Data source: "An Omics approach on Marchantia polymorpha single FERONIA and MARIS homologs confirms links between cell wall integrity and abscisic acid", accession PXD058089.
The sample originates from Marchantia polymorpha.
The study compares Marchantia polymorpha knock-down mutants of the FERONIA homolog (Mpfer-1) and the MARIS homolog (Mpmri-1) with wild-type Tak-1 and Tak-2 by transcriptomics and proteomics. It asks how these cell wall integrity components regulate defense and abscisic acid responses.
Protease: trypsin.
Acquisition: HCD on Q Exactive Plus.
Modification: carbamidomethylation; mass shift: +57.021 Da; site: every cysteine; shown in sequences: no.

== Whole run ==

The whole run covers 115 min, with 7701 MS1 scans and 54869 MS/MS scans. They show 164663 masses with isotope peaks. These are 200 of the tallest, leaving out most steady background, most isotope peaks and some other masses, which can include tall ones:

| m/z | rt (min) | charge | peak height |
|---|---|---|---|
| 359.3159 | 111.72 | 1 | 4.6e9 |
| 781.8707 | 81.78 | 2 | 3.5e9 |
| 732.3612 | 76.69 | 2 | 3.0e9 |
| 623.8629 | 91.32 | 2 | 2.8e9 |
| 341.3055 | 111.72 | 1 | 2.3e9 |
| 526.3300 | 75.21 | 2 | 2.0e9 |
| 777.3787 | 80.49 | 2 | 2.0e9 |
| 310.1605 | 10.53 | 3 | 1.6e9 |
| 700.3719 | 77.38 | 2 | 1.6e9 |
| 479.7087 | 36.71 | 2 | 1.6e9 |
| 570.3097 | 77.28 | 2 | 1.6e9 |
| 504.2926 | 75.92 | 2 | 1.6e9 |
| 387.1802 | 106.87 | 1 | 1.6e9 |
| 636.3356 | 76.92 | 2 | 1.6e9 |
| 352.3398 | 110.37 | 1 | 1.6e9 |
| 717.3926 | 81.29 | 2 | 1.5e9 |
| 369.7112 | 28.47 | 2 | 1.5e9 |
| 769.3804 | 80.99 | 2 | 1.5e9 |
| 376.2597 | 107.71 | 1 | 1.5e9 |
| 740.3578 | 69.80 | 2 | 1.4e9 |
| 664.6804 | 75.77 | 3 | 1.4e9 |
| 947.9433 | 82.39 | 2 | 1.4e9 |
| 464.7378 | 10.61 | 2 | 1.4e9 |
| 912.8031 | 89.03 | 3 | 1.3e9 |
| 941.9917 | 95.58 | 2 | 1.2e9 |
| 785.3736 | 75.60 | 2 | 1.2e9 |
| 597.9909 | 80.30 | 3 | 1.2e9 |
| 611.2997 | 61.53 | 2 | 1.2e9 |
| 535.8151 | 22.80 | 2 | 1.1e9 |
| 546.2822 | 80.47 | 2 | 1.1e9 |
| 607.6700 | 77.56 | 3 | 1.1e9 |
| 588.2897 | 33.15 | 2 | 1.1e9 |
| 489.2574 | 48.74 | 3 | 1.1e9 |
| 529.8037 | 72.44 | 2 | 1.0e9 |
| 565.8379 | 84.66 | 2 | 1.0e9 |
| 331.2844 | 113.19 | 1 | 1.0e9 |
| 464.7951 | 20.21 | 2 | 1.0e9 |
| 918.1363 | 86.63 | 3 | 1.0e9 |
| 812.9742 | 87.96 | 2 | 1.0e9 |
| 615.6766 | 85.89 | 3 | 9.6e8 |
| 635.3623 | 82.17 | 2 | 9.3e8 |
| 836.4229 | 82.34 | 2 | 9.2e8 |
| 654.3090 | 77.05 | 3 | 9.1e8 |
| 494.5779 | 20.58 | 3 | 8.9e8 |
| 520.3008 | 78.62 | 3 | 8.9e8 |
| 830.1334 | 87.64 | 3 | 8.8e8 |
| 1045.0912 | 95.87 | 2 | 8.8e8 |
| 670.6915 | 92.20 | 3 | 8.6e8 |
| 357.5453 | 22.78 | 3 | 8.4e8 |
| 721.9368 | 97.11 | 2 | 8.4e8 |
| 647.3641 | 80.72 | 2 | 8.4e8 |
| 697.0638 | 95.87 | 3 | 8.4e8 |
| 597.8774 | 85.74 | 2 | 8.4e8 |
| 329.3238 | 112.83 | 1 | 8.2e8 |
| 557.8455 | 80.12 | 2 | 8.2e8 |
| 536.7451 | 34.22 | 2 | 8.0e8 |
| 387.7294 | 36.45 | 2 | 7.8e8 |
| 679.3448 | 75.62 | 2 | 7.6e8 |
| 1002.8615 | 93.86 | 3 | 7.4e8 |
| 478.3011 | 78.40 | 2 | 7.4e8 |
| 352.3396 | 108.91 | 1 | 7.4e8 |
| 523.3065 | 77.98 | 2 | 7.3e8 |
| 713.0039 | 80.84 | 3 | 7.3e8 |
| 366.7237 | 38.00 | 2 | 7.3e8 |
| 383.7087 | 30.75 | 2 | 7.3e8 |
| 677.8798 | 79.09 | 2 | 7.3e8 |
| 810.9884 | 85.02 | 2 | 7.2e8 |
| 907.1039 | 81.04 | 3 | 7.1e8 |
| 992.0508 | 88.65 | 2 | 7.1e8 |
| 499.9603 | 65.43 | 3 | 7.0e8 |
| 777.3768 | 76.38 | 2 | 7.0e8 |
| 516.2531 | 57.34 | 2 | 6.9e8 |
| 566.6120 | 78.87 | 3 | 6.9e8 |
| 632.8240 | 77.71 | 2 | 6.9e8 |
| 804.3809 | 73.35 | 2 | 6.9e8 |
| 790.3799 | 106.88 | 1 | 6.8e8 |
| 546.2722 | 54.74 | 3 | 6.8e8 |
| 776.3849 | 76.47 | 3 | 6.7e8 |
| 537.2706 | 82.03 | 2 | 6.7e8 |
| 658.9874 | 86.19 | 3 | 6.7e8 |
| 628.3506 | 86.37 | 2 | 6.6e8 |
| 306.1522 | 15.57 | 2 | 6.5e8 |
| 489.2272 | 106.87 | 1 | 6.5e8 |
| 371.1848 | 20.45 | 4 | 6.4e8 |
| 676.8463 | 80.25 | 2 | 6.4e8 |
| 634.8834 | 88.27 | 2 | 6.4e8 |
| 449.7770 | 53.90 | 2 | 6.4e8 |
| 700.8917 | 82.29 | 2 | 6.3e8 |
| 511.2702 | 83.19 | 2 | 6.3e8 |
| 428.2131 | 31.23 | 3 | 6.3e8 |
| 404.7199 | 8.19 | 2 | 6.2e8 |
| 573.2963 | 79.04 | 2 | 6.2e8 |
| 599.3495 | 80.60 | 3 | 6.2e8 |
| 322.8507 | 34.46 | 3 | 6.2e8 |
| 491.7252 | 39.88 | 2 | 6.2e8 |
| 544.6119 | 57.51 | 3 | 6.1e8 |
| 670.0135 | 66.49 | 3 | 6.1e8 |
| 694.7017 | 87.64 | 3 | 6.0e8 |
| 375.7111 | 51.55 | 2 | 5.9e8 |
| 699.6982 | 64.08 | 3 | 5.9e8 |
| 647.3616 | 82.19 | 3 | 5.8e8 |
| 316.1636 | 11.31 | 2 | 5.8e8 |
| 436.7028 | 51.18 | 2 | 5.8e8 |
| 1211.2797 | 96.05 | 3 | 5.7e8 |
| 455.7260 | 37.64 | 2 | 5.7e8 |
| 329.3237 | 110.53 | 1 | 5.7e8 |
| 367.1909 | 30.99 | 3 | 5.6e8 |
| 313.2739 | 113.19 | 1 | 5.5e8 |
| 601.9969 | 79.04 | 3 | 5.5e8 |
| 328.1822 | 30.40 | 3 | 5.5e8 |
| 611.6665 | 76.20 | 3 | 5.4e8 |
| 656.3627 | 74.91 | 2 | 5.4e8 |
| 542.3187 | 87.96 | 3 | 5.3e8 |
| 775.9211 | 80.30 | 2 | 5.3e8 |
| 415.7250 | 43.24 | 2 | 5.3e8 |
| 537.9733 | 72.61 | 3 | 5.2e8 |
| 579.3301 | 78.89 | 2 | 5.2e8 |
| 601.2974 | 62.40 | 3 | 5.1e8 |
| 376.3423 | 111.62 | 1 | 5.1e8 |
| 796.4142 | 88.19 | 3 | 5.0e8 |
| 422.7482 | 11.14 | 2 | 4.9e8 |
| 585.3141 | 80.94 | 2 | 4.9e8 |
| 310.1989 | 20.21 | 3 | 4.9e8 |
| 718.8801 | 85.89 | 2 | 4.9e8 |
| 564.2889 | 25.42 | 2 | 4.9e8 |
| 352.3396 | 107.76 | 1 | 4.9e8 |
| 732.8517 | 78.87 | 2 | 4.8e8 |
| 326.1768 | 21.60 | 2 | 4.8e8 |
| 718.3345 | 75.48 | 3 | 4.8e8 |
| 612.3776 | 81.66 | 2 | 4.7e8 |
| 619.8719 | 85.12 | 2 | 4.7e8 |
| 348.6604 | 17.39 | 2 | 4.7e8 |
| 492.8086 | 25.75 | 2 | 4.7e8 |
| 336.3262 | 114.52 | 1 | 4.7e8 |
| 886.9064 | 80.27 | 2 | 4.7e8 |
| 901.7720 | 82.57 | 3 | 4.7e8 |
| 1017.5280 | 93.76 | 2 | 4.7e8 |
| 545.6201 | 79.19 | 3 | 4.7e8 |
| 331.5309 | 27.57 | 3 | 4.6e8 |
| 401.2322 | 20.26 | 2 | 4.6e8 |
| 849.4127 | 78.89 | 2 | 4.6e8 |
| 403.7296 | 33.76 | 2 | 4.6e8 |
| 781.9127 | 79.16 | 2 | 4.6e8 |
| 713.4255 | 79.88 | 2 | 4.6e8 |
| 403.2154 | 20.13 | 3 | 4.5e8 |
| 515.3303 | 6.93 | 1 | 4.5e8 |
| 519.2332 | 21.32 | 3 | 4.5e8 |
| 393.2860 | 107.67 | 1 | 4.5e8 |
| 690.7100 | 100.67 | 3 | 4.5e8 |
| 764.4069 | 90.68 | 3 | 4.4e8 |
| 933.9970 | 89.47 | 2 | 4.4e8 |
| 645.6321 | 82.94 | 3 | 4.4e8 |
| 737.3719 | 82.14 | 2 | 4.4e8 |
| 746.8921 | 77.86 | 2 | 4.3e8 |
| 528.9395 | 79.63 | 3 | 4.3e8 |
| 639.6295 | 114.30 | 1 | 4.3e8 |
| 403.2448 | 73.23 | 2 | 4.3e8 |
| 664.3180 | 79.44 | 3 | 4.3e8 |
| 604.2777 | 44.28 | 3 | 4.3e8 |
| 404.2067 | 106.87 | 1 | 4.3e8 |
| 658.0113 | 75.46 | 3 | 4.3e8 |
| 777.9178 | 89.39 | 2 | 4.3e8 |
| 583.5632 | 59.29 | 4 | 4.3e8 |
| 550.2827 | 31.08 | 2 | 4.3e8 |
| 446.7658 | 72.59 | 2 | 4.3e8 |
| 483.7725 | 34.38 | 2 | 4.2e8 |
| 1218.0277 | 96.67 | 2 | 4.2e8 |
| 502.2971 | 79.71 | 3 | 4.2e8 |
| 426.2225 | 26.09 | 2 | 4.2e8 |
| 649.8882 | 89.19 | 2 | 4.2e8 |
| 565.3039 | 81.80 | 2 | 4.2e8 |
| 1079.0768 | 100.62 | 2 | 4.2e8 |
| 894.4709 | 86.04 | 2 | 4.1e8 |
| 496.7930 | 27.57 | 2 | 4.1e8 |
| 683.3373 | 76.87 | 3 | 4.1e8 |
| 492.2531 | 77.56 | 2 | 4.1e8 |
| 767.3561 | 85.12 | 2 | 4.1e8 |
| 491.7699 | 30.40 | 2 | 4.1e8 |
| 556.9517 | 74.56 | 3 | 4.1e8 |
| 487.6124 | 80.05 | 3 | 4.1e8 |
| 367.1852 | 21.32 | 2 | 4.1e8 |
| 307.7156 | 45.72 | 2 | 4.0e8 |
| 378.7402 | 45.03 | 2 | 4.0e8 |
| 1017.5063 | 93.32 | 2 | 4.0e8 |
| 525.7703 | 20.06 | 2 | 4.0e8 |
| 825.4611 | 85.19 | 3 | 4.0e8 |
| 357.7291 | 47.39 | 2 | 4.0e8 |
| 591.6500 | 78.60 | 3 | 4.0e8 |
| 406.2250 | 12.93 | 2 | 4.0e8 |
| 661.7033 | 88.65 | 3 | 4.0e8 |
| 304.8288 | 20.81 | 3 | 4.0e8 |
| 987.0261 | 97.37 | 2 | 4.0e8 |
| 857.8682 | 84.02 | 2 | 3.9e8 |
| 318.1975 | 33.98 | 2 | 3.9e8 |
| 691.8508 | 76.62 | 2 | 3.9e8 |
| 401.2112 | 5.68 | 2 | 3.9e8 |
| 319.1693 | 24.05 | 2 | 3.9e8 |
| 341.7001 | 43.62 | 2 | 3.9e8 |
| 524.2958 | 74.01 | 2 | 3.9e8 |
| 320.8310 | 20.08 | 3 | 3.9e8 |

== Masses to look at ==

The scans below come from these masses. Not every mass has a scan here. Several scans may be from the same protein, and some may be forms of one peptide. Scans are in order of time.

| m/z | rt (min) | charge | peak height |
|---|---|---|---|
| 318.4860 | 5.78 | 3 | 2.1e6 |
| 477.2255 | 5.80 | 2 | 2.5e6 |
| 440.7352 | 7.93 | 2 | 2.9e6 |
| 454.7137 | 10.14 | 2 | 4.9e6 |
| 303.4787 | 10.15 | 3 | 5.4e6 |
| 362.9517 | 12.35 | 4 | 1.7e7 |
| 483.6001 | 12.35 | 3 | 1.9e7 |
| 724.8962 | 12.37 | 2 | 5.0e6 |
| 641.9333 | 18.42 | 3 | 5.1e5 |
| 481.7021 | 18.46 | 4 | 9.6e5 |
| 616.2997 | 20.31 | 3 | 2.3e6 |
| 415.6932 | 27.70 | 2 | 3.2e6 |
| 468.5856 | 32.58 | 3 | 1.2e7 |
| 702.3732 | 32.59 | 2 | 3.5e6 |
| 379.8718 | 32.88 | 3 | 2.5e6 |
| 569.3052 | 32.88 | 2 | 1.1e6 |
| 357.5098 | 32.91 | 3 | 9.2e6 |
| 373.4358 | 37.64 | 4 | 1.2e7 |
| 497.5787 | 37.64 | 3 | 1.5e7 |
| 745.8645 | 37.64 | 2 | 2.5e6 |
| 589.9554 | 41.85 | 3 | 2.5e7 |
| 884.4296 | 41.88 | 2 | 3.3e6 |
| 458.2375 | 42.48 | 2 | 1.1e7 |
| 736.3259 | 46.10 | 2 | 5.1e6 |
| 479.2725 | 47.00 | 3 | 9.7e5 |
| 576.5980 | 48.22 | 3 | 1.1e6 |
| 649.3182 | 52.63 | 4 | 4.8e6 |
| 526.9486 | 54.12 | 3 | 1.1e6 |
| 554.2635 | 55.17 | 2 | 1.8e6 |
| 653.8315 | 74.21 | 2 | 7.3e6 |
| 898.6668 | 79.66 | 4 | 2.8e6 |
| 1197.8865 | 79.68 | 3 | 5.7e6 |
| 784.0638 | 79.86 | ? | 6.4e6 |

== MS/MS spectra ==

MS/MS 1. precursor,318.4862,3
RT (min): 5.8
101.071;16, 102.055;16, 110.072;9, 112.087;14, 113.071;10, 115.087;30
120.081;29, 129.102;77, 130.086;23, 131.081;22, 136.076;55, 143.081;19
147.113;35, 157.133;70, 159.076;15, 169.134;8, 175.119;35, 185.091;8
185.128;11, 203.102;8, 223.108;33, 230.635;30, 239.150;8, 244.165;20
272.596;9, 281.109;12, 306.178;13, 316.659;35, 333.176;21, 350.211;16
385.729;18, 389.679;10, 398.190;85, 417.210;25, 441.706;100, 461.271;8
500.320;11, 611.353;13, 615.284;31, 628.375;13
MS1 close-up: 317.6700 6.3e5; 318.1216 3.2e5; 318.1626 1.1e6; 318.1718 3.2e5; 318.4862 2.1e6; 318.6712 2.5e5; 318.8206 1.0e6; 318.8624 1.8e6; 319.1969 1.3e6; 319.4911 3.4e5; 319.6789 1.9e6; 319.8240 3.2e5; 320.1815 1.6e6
Peaks accounted for: 175.119 = y1; 230.635 = y3^2; 316.659 = y5^2; 398.190 = y6^2; 441.706 = y7^2; 159.076 = b2; 615.284 = y5-17; 389.679 = y6-17^2; 131.081 = a2; 102.055 = E immonium; 112.087 = R-17 immonium; 136.076 = Y immonium
Best match: ASYGDRER (high, 90%)
Protein: Uncharacterized protein (AXG93_2584s1480, A0A176VGN8)

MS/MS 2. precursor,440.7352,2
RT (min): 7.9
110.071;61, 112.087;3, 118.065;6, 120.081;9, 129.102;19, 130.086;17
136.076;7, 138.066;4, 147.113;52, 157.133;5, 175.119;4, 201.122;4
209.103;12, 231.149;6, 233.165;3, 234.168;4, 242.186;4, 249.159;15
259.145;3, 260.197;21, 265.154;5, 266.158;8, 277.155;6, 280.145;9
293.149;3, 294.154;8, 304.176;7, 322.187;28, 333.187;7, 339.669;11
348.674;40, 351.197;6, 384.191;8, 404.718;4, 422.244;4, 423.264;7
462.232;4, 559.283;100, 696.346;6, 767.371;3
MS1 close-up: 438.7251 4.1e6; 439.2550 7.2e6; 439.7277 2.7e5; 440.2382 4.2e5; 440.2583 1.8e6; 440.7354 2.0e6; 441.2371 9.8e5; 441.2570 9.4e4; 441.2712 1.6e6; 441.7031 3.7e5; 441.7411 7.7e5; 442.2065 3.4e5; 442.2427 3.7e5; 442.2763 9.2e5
Peaks accounted for: 175.119 = y1; 333.187 = y3; 462.232 = y4; 559.283 = y5; 280.145 = y5^2; 696.346 = y6; 348.674 = y6^2; 767.371 = y7; 384.191 = y7^2; 322.187 = b3; 339.669 = y6-18^2; 304.176 = b3-18; 157.133 = a2; 209.103 = internal AH; 110.071 = H immonium; 112.087 = R-17 immonium
Best match: IAHPETGR (very high, 99%)
Protein: Uncharacterized protein (AXG93_2584s1480, A0A176VGN8)

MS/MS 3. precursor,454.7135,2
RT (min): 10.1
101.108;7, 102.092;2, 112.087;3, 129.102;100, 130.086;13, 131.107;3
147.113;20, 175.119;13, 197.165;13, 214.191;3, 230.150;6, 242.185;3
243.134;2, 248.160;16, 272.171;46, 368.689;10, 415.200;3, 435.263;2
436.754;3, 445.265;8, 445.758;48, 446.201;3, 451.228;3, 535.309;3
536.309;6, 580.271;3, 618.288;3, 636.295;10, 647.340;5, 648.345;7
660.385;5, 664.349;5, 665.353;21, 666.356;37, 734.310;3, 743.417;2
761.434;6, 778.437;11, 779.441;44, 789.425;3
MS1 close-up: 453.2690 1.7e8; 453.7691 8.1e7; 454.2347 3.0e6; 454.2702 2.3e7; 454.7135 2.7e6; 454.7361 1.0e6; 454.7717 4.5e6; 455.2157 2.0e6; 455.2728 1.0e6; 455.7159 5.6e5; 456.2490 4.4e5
Peaks accounted for: 175.119 = y1; 451.228 = y3; 580.271 = y4; 368.689 = y5^2; 734.310 = b6; 446.201 = precursor-17^2; 112.087 = R-17 immonium
Best match: GDREFER (high, 90%)
Protein: Uncharacterized protein (AXG93_2584s1480, A0A176VGN8)

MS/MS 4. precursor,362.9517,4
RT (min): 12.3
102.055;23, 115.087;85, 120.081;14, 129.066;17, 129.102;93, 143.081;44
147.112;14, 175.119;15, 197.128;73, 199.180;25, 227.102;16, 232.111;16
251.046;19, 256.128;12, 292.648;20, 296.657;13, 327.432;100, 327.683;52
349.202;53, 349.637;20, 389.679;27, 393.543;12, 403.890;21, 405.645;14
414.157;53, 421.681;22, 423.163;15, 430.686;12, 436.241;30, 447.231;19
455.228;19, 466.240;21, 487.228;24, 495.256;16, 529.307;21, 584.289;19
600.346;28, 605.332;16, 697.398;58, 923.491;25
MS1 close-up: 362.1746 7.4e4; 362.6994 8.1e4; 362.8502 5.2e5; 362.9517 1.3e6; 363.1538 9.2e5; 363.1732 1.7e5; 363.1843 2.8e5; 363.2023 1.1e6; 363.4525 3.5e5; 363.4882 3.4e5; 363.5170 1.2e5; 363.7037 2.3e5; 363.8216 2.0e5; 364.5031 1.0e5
Peaks accounted for: 147.112 = y1; 529.307 = y4; 600.346 = y5; 697.398 = y6; 349.202 = y6^2; 923.491 = y8; 605.332 = y11^2; 403.890 = y11^3; 436.241 = y12^3; 327.432 = y12^4; 143.081 = b2; 129.102 = y1-18; 115.087 = a2; 256.128 = internal PGT; 102.055 = E immonium; 327.683 = y12^4 isotope
Best match: AAPGTKPEPAERPK (very high, 99%)
Protein: Uncharacterized protein (AXG93_2584s1480, A0A176VGN8)

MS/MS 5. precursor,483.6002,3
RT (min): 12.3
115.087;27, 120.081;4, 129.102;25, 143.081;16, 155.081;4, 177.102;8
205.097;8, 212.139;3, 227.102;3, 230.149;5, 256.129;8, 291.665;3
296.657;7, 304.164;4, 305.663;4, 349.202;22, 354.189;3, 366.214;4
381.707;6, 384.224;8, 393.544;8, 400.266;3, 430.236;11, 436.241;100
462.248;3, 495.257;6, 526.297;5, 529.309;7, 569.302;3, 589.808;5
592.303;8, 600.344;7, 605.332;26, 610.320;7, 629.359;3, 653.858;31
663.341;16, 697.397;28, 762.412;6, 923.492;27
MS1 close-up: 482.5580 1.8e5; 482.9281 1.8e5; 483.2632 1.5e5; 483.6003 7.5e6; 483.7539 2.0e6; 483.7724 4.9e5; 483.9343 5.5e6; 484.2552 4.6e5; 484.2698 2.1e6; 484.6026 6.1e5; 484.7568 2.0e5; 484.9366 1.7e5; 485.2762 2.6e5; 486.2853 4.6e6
The same neutral mass as scan 4, at another charge and at about the same time. Shared peaks include scan 4's b2, y4, y5, y6, y6^2, y8, y11^2 and y12^3.
Peaks accounted for: 400.266 = y3; 529.309 = y4; 600.344 = y5; 697.397 = y6; 349.202 = y6^2; 923.492 = y8; 462.248 = y8^2; 605.332 = y11^2; 653.858 = y12^2; 436.241 = y12^3; 143.081 = b2; 526.297 = b6; 129.102 = y1-18; 115.087 = a2; 212.139 = a3; 155.081 = internal PG; 227.102 = internal PE; 230.149 = internal TK; 256.129 = internal PGT; 384.224 = internal PGTK; 610.320 = internal PGTKPE
Best match: AAPGTKPEPAERPK (very high, 99%)
Protein: Uncharacterized protein (AXG93_2584s1480, A0A176VGN8)

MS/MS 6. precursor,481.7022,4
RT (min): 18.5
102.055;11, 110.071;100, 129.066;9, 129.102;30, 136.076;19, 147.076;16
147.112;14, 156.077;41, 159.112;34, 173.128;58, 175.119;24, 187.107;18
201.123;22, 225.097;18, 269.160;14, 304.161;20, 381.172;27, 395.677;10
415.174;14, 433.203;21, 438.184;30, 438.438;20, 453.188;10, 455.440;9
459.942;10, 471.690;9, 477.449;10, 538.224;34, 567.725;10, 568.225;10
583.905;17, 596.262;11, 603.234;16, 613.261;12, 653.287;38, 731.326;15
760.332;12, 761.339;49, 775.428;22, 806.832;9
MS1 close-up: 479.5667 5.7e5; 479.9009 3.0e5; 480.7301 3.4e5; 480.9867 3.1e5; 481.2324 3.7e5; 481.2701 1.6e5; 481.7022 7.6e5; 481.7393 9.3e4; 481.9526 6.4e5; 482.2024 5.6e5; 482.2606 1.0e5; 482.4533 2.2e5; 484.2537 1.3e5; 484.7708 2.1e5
Peaks accounted for: 175.119 = y1; 304.161 = y2; 433.203 = y3; 596.262 = y4; 653.287 = y5; 395.677 = y6^2; 453.188 = y7^2; 806.832 = y13^2; 538.224 = y13^3; 438.184 = y14^4; 459.942 = y15^4; 567.725 = b10^2; 147.076 = a2; 477.449 = precursor-17^4; 225.097 = internal SH; 102.055 = E immonium; 110.071 = H immonium; 136.076 = Y immonium; 438.438 = y14^4 isotope; 568.225 = b10^2 isotope
Best match: SSHSADRYDDHGYEER (very high, 99%)
Protein: Uncharacterized protein (AXG93_2584s1480, A0A176VGN8)

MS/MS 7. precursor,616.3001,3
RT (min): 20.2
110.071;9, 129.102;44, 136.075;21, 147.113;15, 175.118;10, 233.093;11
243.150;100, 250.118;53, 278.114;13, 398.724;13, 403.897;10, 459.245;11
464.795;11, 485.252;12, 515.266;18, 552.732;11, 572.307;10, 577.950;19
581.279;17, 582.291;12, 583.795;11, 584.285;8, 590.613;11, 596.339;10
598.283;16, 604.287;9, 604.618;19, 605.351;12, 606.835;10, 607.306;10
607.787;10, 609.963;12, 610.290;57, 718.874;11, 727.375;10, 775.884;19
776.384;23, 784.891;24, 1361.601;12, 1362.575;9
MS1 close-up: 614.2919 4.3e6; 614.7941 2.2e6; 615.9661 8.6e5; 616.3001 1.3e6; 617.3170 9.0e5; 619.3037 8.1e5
Peaks accounted for: 175.118 = y1; 243.150 = y4^2; 398.724 = y7^2; 605.351 = y10^2; 727.375 = y12^2; 485.252 = y12^3; 784.891 = y13^2; 577.950 = y14^3; 278.114 = b2; 1361.601 = b11; 596.339 = y10-18^2; 718.874 = y12-17^2; 775.884 = y13-18^2; 776.384 = y13-17^2; 250.118 = a2; 609.963 = precursor-18^3; 610.290 = precursor-17^3; 136.075 = Y immonium
Best match: NYDEDERKPVDGRPR as its M+1 isotope (high, 85%)
Protein: Uncharacterized protein (AXG93_2584s1480, A0A176VGN8)

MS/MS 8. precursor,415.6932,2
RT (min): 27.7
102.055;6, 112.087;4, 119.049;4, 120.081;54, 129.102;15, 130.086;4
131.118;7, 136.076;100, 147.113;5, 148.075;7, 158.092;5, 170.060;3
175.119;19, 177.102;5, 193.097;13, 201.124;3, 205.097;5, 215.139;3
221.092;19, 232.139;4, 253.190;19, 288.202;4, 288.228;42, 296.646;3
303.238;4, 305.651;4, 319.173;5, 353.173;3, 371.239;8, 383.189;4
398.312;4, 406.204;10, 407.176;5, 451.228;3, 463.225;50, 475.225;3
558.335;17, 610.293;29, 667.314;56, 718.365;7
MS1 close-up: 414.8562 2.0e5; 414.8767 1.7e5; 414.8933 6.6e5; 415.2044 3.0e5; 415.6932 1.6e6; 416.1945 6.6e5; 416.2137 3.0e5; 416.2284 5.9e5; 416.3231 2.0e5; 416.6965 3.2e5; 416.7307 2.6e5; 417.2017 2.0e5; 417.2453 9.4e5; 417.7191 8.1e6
Peaks accounted for: 175.119 = y1; 232.139 = y2; 319.173 = y3; 406.204 = y4; 463.225 = y5; 610.293 = y6; 305.651 = y6^2; 667.314 = y7; 221.092 = b2; 158.092 = y1-17; 296.646 = y6-18^2; 193.097 = a2; 407.176 = precursor-17^2; 177.102 = internal GF-28; 205.097 = internal GF; 112.087 = R-17 immonium; 120.081 = F immonium; 136.076 = Y immonium
Best match: YGFGSSGR (very high, 99%)
Protein: Uncharacterized protein (AXG93_2584s1480, A0A176VGN8)

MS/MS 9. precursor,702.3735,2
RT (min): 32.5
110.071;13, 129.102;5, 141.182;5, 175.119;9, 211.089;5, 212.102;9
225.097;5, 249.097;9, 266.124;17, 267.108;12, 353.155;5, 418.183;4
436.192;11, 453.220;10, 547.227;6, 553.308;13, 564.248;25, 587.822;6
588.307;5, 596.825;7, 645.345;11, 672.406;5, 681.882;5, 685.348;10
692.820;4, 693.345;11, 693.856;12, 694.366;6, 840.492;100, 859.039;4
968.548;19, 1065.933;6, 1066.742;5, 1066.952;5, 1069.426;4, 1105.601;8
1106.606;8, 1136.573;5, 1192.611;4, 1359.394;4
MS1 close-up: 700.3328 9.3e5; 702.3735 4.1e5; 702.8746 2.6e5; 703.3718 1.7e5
Peaks accounted for: 175.119 = y1; 672.406 = y6; 840.492 = y8; 968.548 = y9; 1105.601 = y10; 553.308 = y10^2; 596.825 = y11^2; 645.345 = y12^2; 212.102 = b2; 436.192 = b4; 564.248 = b5; 587.822 = y11-18^2; 588.307 = y11-17^2; 418.183 = b4-18; 547.227 = b5-17; 693.856 = precursor-17^2; 225.097 = internal SH; 266.124 = internal HQ; 353.155 = internal SHQ; 110.071 = H immonium; 1106.606 = y10 isotope
Best match: NPSHQPAPISVTR (very high, 99%)
Protein: Uncharacterized protein (AXG93_2584s1480, A0A176VGN8)

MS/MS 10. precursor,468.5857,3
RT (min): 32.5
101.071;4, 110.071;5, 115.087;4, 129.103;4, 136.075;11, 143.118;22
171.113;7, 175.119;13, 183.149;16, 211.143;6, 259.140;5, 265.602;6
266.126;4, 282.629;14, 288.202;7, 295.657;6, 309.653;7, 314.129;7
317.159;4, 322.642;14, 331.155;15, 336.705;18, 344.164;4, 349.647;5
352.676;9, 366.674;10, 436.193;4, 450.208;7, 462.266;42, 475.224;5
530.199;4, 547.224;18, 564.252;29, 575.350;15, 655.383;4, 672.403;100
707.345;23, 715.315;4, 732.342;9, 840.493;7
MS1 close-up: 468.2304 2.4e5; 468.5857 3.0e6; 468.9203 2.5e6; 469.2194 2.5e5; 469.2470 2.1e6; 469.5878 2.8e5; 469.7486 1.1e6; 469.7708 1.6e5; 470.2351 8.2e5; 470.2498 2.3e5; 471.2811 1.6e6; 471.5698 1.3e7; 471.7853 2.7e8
The same neutral mass as scan 9, in a different charge state and at about the same time. The peaks in common include that scan's b4, b5, y1, y6 and y8.
Peaks accounted for: 175.119 = y1; 462.266 = y4; 575.350 = y5; 672.403 = y6; 336.705 = y6^2; 840.493 = y8; 436.193 = b4; 564.252 = b5; 282.629 = b5^2; 331.155 = b6^2; 732.342 = b7; 366.674 = b7^2; 259.140 = y2-17; 547.224 = b5-17; 322.642 = b6-17^2; 715.315 = b7-17; 183.149 = internal PI-28; 211.143 = internal PI; 266.126 = internal HQ; 450.208 = internal PSHQ; 101.071 = Q immonium; 110.071 = H immonium
Best match: NPSHQPAPISVTR (very high, 99%)
Protein: Uncharacterized protein (AXG93_2584s1480, A0A176VGN8)

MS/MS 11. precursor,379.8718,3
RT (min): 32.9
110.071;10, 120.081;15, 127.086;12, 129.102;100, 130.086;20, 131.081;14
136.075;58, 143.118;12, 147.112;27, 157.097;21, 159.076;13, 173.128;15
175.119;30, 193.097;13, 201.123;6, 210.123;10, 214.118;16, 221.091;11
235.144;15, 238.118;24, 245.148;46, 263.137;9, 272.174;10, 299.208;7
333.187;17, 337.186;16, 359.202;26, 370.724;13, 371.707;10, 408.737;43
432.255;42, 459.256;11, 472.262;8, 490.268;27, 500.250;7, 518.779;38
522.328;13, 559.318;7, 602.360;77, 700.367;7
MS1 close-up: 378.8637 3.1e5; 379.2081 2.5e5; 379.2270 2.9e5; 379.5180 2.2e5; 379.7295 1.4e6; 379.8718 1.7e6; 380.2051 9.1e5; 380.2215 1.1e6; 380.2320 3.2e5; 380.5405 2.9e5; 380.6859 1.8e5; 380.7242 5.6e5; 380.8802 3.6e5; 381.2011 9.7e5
Peaks accounted for: 175.119 = y1; 245.148 = y4^2; 359.202 = y6^2; 408.737 = y7^2; 490.268 = y8^2; 518.779 = y9^2; 159.076 = b2; 472.262 = y4-17; 700.367 = y6-17; 131.081 = a2; 136.075 = Y immonium
Best match: TGYVLDTGRR (very high, 99%)
Protein: Uncharacterized protein (AXG93_2584s1480, A0A176VGN8)

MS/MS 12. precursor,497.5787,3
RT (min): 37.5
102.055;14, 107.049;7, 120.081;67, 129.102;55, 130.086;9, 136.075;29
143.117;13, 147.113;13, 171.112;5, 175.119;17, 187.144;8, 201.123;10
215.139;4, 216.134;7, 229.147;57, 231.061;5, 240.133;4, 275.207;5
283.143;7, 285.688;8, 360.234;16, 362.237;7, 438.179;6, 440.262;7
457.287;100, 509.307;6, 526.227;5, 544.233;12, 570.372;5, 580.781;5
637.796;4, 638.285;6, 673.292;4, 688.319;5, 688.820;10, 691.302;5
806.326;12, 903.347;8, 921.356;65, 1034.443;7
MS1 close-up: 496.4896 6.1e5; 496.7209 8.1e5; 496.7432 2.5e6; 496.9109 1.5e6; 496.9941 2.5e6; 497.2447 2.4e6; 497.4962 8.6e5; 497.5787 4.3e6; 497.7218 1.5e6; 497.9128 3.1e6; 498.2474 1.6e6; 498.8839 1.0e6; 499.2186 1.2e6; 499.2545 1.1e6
Peaks accounted for: 175.119 = y1; 360.234 = y3; 457.287 = y4; 229.147 = y4^2; 570.372 = y5; 285.688 = y5^2; 544.233 = b4; 691.302 = b5; 806.326 = b6; 921.356 = b7; 1034.443 = b8; 440.262 = y4-17; 526.227 = b4-18; 673.292 = b5-18; 903.347 = b7-18; 102.055 = a1; 231.061 = internal DD; 120.081 = F immonium
Best match: EREEFDDLPGKR (very high, 99%)
Protein: Uncharacterized protein (AXG93_2584s1480, A0A176VGN8)

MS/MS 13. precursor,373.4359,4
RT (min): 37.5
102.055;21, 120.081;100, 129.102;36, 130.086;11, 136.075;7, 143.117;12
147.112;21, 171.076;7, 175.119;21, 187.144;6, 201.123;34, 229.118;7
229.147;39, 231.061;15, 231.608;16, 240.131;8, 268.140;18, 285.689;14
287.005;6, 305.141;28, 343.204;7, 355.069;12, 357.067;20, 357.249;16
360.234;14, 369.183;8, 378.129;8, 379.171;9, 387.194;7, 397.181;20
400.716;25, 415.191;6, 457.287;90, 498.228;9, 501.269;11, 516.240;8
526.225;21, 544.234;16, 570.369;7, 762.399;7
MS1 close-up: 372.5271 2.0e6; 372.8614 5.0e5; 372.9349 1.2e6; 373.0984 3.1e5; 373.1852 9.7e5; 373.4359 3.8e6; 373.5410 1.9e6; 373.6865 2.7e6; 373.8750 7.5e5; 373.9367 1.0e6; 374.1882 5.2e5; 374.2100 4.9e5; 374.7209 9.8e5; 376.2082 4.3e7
The same neutral mass as scan 12, in a different charge state and at about the same time. Shared peaks include that scan's b4, y1, y3, y4, y4^2, y5 and y5^2.
Peaks accounted for: 175.119 = y1; 360.234 = y3; 457.287 = y4; 229.147 = y4^2; 570.369 = y5; 285.689 = y5^2; 343.204 = y6^2; 400.716 = y7^2; 415.191 = b3; 544.234 = b4; 268.140 = b2-18; 397.181 = b3-18; 526.225 = b4-18; 102.055 = a1; 387.194 = a3; 516.240 = a4; 369.183 = precursor-17^4; 201.123 = internal DL-28; 229.118 = internal DL; 231.061 = internal DD; 378.129 = internal FDD; 120.081 = F immonium
Best match: EREEFDDLPGKR (very high, 99%)
Protein: Uncharacterized protein (AXG93_2584s1480, A0A176VGN8)

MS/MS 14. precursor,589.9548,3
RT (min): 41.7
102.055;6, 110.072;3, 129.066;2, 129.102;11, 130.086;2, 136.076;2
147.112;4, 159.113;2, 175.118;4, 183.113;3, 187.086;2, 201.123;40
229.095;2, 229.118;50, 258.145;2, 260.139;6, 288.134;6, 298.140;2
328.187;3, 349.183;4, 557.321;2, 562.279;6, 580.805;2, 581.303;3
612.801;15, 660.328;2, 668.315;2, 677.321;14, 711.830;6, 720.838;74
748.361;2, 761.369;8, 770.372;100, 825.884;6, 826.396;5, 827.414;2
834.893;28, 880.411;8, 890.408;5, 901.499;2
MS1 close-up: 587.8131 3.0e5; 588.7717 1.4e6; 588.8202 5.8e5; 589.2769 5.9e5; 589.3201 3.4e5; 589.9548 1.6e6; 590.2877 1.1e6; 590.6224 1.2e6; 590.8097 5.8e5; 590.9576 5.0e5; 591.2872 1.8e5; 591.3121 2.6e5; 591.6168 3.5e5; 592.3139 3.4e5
Peaks accounted for: 175.118 = y1; 349.183 = y3; 880.411 = y8; 562.279 = y10^2; 612.801 = y11^2; 677.321 = y12^2; 720.838 = y13^2; 770.372 = y14^2; 834.893 = y15^2; 229.118 = b2; 328.187 = b3; 668.315 = y12-18^2; 711.830 = y13-18^2; 761.369 = y14-18^2; 825.884 = y15-18^2; 201.123 = a2; 102.055 = E immonium
Best match: VEVSETSRPGFTESSR (very high, 99%)
Protein: Uncharacterized protein (AXG93_2584s1480, A0A176VGN8)

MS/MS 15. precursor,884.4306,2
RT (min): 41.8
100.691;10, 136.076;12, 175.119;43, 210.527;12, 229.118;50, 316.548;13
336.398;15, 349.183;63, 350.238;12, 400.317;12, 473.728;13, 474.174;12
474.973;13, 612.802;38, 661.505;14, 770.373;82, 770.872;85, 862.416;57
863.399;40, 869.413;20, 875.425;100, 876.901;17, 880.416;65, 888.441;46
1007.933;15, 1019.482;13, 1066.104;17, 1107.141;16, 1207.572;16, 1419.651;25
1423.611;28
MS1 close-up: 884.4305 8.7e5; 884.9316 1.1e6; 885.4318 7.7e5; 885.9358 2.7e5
Same neutral mass as scan 14, in a different charge state and at about the same time. The peaks in common include scan 14's b2, y1, y3, y8, y11^2 and y14^2.
Peaks accounted for: 175.119 = y1; 349.183 = y3; 880.416 = y8; 612.802 = y11^2; 770.373 = y14^2; 229.118 = b2; 888.441 = b8; 1019.482 = y9-17; 1207.572 = y11-17; 875.425 = precursor-18^2; 770.872 = y14^2 isotope
Best match: VEVSETSRPGFTESSR (high, 90%)
Protein: Uncharacterized protein (AXG93_2584s1480, A0A176VGN8)

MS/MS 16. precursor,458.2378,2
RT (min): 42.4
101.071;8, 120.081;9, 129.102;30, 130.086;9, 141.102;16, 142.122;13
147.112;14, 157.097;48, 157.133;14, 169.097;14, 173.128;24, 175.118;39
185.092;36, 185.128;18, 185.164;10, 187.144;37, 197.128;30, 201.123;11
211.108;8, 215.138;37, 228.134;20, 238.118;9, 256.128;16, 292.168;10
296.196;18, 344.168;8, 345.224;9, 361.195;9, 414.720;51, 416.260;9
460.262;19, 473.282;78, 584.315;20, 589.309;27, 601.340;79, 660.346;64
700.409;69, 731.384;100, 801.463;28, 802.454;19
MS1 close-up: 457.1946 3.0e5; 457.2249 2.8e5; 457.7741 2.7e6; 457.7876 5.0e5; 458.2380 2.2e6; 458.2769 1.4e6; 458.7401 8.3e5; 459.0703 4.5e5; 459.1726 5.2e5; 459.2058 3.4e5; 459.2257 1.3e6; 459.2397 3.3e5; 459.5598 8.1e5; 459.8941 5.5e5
Peaks accounted for: 175.118 = y1; 361.195 = y2; 460.262 = y3; 589.309 = y4; 660.346 = y5; 731.384 = y6; 414.720 = y7^2; 185.092 = b2; 256.128 = b3; 344.168 = y2-17; 238.118 = b3-18; 157.097 = a2; 228.134 = a3; 141.102 = internal PA-28; 169.097 = internal PA
Best match: SPAAEVWR (very high, 99%)
Protein: Uncharacterized protein (AXG93_2584s1480, A0A176VGN8)
Apparently also in the isolation window: LTVQGAGLR (2+), giving 215.138 = b2; 345.224 = y3; 416.260 = y4; 473.282 = y5; 601.340 = y6; 700.409 = y7

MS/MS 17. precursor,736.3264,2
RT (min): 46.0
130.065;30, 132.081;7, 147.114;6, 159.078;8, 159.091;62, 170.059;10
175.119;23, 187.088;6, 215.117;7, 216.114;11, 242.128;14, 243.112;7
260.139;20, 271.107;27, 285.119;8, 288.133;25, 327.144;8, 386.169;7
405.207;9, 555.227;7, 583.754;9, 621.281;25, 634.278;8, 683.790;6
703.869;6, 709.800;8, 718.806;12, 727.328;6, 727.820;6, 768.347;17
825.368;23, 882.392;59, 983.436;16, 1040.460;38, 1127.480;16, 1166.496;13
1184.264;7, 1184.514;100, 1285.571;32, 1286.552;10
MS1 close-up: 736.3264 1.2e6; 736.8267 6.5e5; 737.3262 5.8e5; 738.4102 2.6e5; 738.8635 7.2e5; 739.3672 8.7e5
Peaks accounted for: 175.119 = y1; 405.207 = y3; 621.281 = y5; 768.347 = y6; 825.368 = y7; 882.392 = y8; 983.436 = y9; 1040.460 = y10; 1127.480 = y11; 1184.514 = y12; 1285.571 = y13; 288.133 = b2; 1166.496 = y12-18; 583.754 = y12-18^2; 634.278 = y13-18^2; 327.144 = b3-18; 260.139 = a2; 727.328 = precursor-18^2; 727.820 = precursor-17^2; 159.091 = W immonium
Best match: WTGSGTGGFSETER (very high, 99%)
Protein: Uncharacterized protein (AXG93_2584s1480, A0A176VGN8)

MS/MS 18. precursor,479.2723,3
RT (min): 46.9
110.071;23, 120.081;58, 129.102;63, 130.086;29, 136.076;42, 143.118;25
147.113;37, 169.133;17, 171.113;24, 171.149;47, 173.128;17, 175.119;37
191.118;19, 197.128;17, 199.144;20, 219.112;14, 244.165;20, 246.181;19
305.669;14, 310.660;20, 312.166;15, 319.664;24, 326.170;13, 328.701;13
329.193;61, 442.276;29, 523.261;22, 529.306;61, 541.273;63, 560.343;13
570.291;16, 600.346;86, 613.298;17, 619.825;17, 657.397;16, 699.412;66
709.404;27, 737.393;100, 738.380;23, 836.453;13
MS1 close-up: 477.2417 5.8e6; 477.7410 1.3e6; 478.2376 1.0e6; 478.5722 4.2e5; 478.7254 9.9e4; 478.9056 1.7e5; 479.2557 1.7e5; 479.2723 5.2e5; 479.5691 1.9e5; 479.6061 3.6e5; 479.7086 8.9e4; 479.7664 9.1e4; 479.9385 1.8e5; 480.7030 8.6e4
Peaks accounted for: 175.119 = y1; 329.193 = y3; 442.276 = y4; 529.306 = y5; 600.346 = y6; 699.412 = y7; 541.273 = b5; 319.664 = b6^2; 737.393 = b7; 836.453 = b8; 312.166 = y3-17; 219.112 = b4-17^2; 523.261 = b5-18; 310.660 = b6-18^2; 143.118 = internal VA-28; 169.133 = internal PV-28; 171.113 = internal VA; 171.149 = internal VV-28; 197.128 = internal PV; 199.144 = internal VV
Best match: RPAESPVVASIGPR (very high, 99%)
Protein: Uncharacterized protein (AXG93_2584s1480, A0A176VGN8)

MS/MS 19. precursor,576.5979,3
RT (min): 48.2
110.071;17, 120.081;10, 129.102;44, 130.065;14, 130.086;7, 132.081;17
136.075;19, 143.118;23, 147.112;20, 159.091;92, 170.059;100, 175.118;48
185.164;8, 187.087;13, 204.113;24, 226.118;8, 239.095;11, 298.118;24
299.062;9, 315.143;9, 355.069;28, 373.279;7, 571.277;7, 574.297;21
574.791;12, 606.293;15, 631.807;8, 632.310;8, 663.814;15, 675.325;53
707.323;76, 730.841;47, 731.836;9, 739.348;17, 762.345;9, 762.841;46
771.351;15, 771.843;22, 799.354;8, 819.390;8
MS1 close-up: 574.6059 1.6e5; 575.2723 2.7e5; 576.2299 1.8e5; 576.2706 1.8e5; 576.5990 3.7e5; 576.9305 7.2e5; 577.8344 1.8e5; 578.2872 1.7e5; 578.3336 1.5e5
Peaks accounted for: 175.118 = y1; 606.293 = y10^2; 707.323 = y12^2; 771.351 = y13^2; 315.143 = b2; 574.297 = y10-64^2; 675.325 = y12-64^2; 739.348 = y13-64^2; 762.345 = y13-18^2; 762.841 = y13-17^2; 298.118 = b2-17; 120.081 = F immonium; 159.091 = W immonium
Best match: WQSDATRPFM[Oxidation]TTDR (high, 90%)
Protein: Uncharacterized protein (AXG93_2584s1480, A0A176VGN8)

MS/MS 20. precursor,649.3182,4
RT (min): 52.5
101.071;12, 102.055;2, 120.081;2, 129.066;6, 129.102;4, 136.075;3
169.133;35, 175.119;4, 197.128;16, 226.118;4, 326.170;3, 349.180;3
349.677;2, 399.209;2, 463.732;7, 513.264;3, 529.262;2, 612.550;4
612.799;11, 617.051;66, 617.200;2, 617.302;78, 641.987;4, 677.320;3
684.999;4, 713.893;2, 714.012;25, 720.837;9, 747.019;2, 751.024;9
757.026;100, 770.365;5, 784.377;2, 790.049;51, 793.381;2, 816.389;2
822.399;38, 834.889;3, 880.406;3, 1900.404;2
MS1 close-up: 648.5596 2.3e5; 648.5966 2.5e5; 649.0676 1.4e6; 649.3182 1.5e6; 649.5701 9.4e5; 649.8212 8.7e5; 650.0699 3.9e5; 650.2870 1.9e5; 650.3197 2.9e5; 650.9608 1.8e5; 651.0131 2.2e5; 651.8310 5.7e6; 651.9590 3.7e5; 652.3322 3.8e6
Peaks accounted for: 175.119 = y1; 349.180 = y3; 880.406 = y8; 612.799 = y11^2; 677.320 = y12^2; 720.837 = y13^2; 770.365 = y14^2; 834.889 = y15^2; 641.987 = y17^3; 684.999 = y18^3; 714.012 = y19^3; 757.026 = y20^3; 790.049 = y21^3; 822.399 = y22^3; 617.051 = y22^4; 129.066 = b2; 226.118 = b3; 101.071 = a2; 169.133 = internal PV-28; 197.128 = internal PV; 326.170 = internal PVE; 102.055 = E immonium; 120.081 = F immonium; 617.302 = y22^4 isotope
Best match: GAPVESERVEVSETSRPGFTESSR as its M+1 isotope (very high, 99%)
Protein: Uncharacterized protein (AXG93_2584s1480, A0A176VGN8)

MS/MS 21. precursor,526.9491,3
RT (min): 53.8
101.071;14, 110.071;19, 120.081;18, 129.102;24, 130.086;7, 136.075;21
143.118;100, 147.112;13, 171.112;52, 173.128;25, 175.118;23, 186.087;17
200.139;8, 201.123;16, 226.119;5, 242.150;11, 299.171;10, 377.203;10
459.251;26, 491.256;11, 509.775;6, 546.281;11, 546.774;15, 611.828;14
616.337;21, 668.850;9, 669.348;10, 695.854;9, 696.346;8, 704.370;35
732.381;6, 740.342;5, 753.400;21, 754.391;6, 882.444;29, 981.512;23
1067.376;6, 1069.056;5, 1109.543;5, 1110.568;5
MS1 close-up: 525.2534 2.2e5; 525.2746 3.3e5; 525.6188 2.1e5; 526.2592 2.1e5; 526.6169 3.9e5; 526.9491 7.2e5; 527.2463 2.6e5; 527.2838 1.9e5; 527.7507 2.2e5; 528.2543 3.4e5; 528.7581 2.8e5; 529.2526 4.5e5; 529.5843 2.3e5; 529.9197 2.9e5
Peaks accounted for: none
Best match: no confident match

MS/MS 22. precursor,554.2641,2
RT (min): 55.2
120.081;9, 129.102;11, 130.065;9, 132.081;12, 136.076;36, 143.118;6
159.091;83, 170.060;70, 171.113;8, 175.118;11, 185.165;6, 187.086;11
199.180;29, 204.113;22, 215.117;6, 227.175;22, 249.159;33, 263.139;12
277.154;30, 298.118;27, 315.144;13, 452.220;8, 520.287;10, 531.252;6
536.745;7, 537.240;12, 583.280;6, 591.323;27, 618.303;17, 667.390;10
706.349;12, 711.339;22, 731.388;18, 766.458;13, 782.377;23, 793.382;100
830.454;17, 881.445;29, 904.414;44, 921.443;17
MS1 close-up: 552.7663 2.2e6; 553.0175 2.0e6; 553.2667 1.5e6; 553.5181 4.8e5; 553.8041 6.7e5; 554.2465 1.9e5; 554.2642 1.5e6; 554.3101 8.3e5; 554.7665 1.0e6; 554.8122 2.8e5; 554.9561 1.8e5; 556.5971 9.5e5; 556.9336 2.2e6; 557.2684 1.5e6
Peaks accounted for: 263.139 = y2; 520.287 = y4; 591.323 = y5; 706.349 = y6; 793.382 = y7; 921.443 = y8; 315.144 = b2; 904.414 = y8-17; 452.220 = y8-18^2; 298.118 = b2-17; 120.081 = F immonium; 159.091 = W immonium
Best match: WQSDATRPF (very high, 99%)
Protein: Uncharacterized protein (AXG93_2584s1480, A0A176VGN8)

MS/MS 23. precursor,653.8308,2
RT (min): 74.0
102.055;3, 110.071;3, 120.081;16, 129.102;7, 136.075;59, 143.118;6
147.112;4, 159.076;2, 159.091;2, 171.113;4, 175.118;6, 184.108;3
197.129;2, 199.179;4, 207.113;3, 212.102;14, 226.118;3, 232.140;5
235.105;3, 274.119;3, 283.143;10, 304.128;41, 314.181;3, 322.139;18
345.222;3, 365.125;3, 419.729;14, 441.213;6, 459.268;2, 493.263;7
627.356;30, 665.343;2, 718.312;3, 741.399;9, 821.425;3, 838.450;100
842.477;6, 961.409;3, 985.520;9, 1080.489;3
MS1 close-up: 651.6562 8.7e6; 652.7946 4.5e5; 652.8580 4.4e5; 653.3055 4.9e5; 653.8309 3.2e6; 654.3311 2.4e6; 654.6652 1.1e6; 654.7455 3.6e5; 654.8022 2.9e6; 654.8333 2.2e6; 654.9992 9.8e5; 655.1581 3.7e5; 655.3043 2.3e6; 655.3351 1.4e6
Peaks accounted for: 175.118 = y1; 232.140 = y2; 345.222 = y3; 459.268 = y4; 627.356 = y6; 314.181 = y6^2; 741.399 = y7; 838.450 = y8; 419.729 = y8^2; 985.520 = y9; 493.263 = y9^2; 159.076 = b2; 322.139 = b3; 821.425 = y8-17; 304.128 = b3-18; 143.118 = internal IG-28; 171.113 = internal IG; 184.108 = internal PN-28; 212.102 = internal PN; 120.081 = F immonium; 136.075 = Y immonium
Best match: ASYFPNPANIGR (very high, 99%)
Protein: Uncharacterized protein (AXG93_2584s1480, A0A176VGN8)

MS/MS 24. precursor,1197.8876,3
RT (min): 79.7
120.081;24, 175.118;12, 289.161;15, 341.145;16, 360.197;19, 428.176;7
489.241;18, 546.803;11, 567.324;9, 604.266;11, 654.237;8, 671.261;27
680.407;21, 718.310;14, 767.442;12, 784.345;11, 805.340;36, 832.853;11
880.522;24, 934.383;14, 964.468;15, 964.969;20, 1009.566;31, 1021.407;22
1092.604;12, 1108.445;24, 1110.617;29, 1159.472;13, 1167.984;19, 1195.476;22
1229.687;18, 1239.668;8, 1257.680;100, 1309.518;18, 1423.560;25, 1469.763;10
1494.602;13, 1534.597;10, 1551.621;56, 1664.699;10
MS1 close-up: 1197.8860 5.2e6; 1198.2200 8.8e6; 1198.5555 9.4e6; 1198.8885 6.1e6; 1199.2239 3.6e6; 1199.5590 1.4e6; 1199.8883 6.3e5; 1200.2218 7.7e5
Peaks accounted for: 175.118 = y1; 289.161 = y2; 360.197 = y3; 489.241 = y4; 604.266 = y5; 718.310 = y6; 805.340 = y7; 934.383 = y8; 1021.407 = y9; 1108.445 = y10; 1195.476 = y11; 1309.518 = y12; 1423.560 = y13; 1494.602 = y14; 1551.621 = y15; 1664.699 = y16; 832.853 = y16^2; 1167.984 = y22^2; 567.324 = b5; 680.407 = b6; 767.442 = b7; 880.522 = b8; 1009.566 = b9; 1110.617 = b10; 1257.680 = b11; 1469.763 = b13; 964.468 = b17^2; 1534.597 = y15-17; 1159.472 = y22-17^2; 1092.604 = b10-18; 546.803 = b10-18^2; 1239.668 = b11-18; 1229.687 = a11; 341.145 = internal PDQ; 428.176 = internal PDQS; 671.261 = internal PDQSNE; 120.081 = F immonium; 964.969 = b17^2 isotope
Best match: RPAEILSLETFPDQSNEIGANNSSSESNDEANR (very high, 99%)
Protein: Uncharacterized protein (AXG93_2584s1480, A0A176VGN8)

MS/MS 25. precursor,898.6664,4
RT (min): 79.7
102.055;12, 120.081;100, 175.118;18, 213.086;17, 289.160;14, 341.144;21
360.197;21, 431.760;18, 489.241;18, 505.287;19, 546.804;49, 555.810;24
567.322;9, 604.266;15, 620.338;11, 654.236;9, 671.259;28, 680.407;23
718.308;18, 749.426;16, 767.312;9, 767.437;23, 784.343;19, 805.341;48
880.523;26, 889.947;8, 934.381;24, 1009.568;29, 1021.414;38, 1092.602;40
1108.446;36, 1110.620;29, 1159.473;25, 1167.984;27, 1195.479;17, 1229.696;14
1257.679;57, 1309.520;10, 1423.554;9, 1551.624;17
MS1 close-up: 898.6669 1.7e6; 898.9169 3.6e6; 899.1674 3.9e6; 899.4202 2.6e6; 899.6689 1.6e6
The same neutral mass as scan 24, at another charge and at about the same time. Shared peaks include that scan's y8, y9, y10, y11, y12, y13, y15 and y22^2.
Peaks accounted for: 175.118 = y1; 289.160 = y2; 360.197 = y3; 489.241 = y4; 604.266 = y5; 718.308 = y6; 805.341 = y7; 934.381 = y8; 1021.414 = y9; 1108.446 = y10; 1195.479 = y11; 1309.520 = y12; 1423.554 = y13; 1551.624 = y15; 1167.984 = y22^2; 567.322 = b5; 680.407 = b6; 767.437 = b7; 880.523 = b8; 1009.568 = b9; 505.287 = b9^2; 1110.620 = b10; 555.810 = b10^2; 1257.679 = b11; 767.312 = y15-18^2; 1159.473 = y22-17^2; 749.426 = b7-18; 431.760 = b8-18^2; 1092.602 = b10-18; 546.804 = b10-18^2; 620.338 = b11-18^2; 213.086 = internal PD; 341.144 = internal PDQ; 671.259 = internal PDQSNE; 102.055 = E immonium; 120.081 = F immonium
Best match: RPAEILSLETFPDQSNEIGANNSSSESNDEANR (very high, 99%)
Protein: Uncharacterized protein (AXG93_2584s1480, A0A176VGN8)

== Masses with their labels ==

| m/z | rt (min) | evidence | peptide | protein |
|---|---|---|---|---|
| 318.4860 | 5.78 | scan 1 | ASYGDRER | Uncharacterized protein (A0A176VGN8) |
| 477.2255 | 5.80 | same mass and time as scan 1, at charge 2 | ASYGDRER | Uncharacterized protein (A0A176VGN8) |
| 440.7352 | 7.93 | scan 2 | IAHPETGR | Uncharacterized protein (A0A176VGN8) |
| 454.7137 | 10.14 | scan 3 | GDREFER | Uncharacterized protein (A0A176VGN8) |
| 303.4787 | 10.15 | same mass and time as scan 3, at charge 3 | GDREFER | Uncharacterized protein (A0A176VGN8) |
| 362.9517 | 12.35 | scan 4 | AAPGTKPEPAERPK | Uncharacterized protein (A0A176VGN8) |
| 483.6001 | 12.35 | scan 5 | AAPGTKPEPAERPK | Uncharacterized protein (A0A176VGN8) |
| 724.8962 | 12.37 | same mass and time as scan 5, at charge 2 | AAPGTKPEPAERPK | Uncharacterized protein (A0A176VGN8) |
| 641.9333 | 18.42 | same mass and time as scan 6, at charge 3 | SSHSADRYDDHGYEER | Uncharacterized protein (A0A176VGN8) |
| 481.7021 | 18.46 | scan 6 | SSHSADRYDDHGYEER | Uncharacterized protein (A0A176VGN8) |
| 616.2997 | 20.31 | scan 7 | NYDEDERKPVDGRPR as its M+1 isotope | Uncharacterized protein (A0A176VGN8) |
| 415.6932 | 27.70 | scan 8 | YGFGSSGR | Uncharacterized protein (A0A176VGN8) |
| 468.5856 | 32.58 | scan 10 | NPSHQPAPISVTR | Uncharacterized protein (A0A176VGN8) |
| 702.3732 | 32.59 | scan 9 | NPSHQPAPISVTR | Uncharacterized protein (A0A176VGN8) |
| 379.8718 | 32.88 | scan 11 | TGYVLDTGRR | Uncharacterized protein (A0A176VGN8) |
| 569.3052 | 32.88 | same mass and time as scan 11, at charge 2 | TGYVLDTGRR | Uncharacterized protein (A0A176VGN8) |
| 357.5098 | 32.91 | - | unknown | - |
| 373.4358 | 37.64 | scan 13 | EREEFDDLPGKR | Uncharacterized protein (A0A176VGN8) |
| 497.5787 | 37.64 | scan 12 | EREEFDDLPGKR | Uncharacterized protein (A0A176VGN8) |
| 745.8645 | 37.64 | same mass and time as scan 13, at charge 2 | EREEFDDLPGKR | Uncharacterized protein (A0A176VGN8) |
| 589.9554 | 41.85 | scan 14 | VEVSETSRPGFTESSR | Uncharacterized protein (A0A176VGN8) |
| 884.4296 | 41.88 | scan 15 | VEVSETSRPGFTESSR | Uncharacterized protein (A0A176VGN8) |
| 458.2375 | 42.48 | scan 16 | SPAAEVWR | Uncharacterized protein (A0A176VGN8) |
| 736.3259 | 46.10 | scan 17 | WTGSGTGGFSETER | Uncharacterized protein (A0A176VGN8) |
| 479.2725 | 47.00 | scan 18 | RPAESPVVASIGPR | Uncharacterized protein (A0A176VGN8) |
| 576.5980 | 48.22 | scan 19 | WQSDATRPFM[Oxidation]TTDR | Uncharacterized protein (A0A176VGN8) |
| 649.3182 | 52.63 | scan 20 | GAPVESERVEVSETSRPGFTESSR as its M+1 isotope | Uncharacterized protein (A0A176VGN8) |
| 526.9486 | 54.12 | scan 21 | unknown | - |
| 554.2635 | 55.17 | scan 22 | WQSDATRPF | Uncharacterized protein (A0A176VGN8) |
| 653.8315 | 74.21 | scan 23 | ASYFPNPANIGR | Uncharacterized protein (A0A176VGN8) |
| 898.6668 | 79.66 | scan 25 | RPAEILSLETFPDQSNEIGANNSSSESNDEANR | Uncharacterized protein (A0A176VGN8) |
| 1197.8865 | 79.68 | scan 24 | RPAEILSLETFPDQSNEIGANNSSSESNDEANR | Uncharacterized protein (A0A176VGN8) |
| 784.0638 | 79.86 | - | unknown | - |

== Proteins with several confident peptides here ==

- Scans 1, 2, 3, 4, 5, 6, 7, 8, 9, 10, 11, 12, 13, 14, 15, 16, 17, 18, 19, 20, 22, 23, 24 and 25: 19 peptides of Uncharacterized protein (AXG93_2584s1480, A0A176VGN8). These scans cover residues 81-123, 248-260, 321-334, 427-436, 443-456, 465-472, 496-527, 602-609, 631-638, 647-660, 698-730, 849-855, 903-916 and 1066-1077 of its 1089 residues.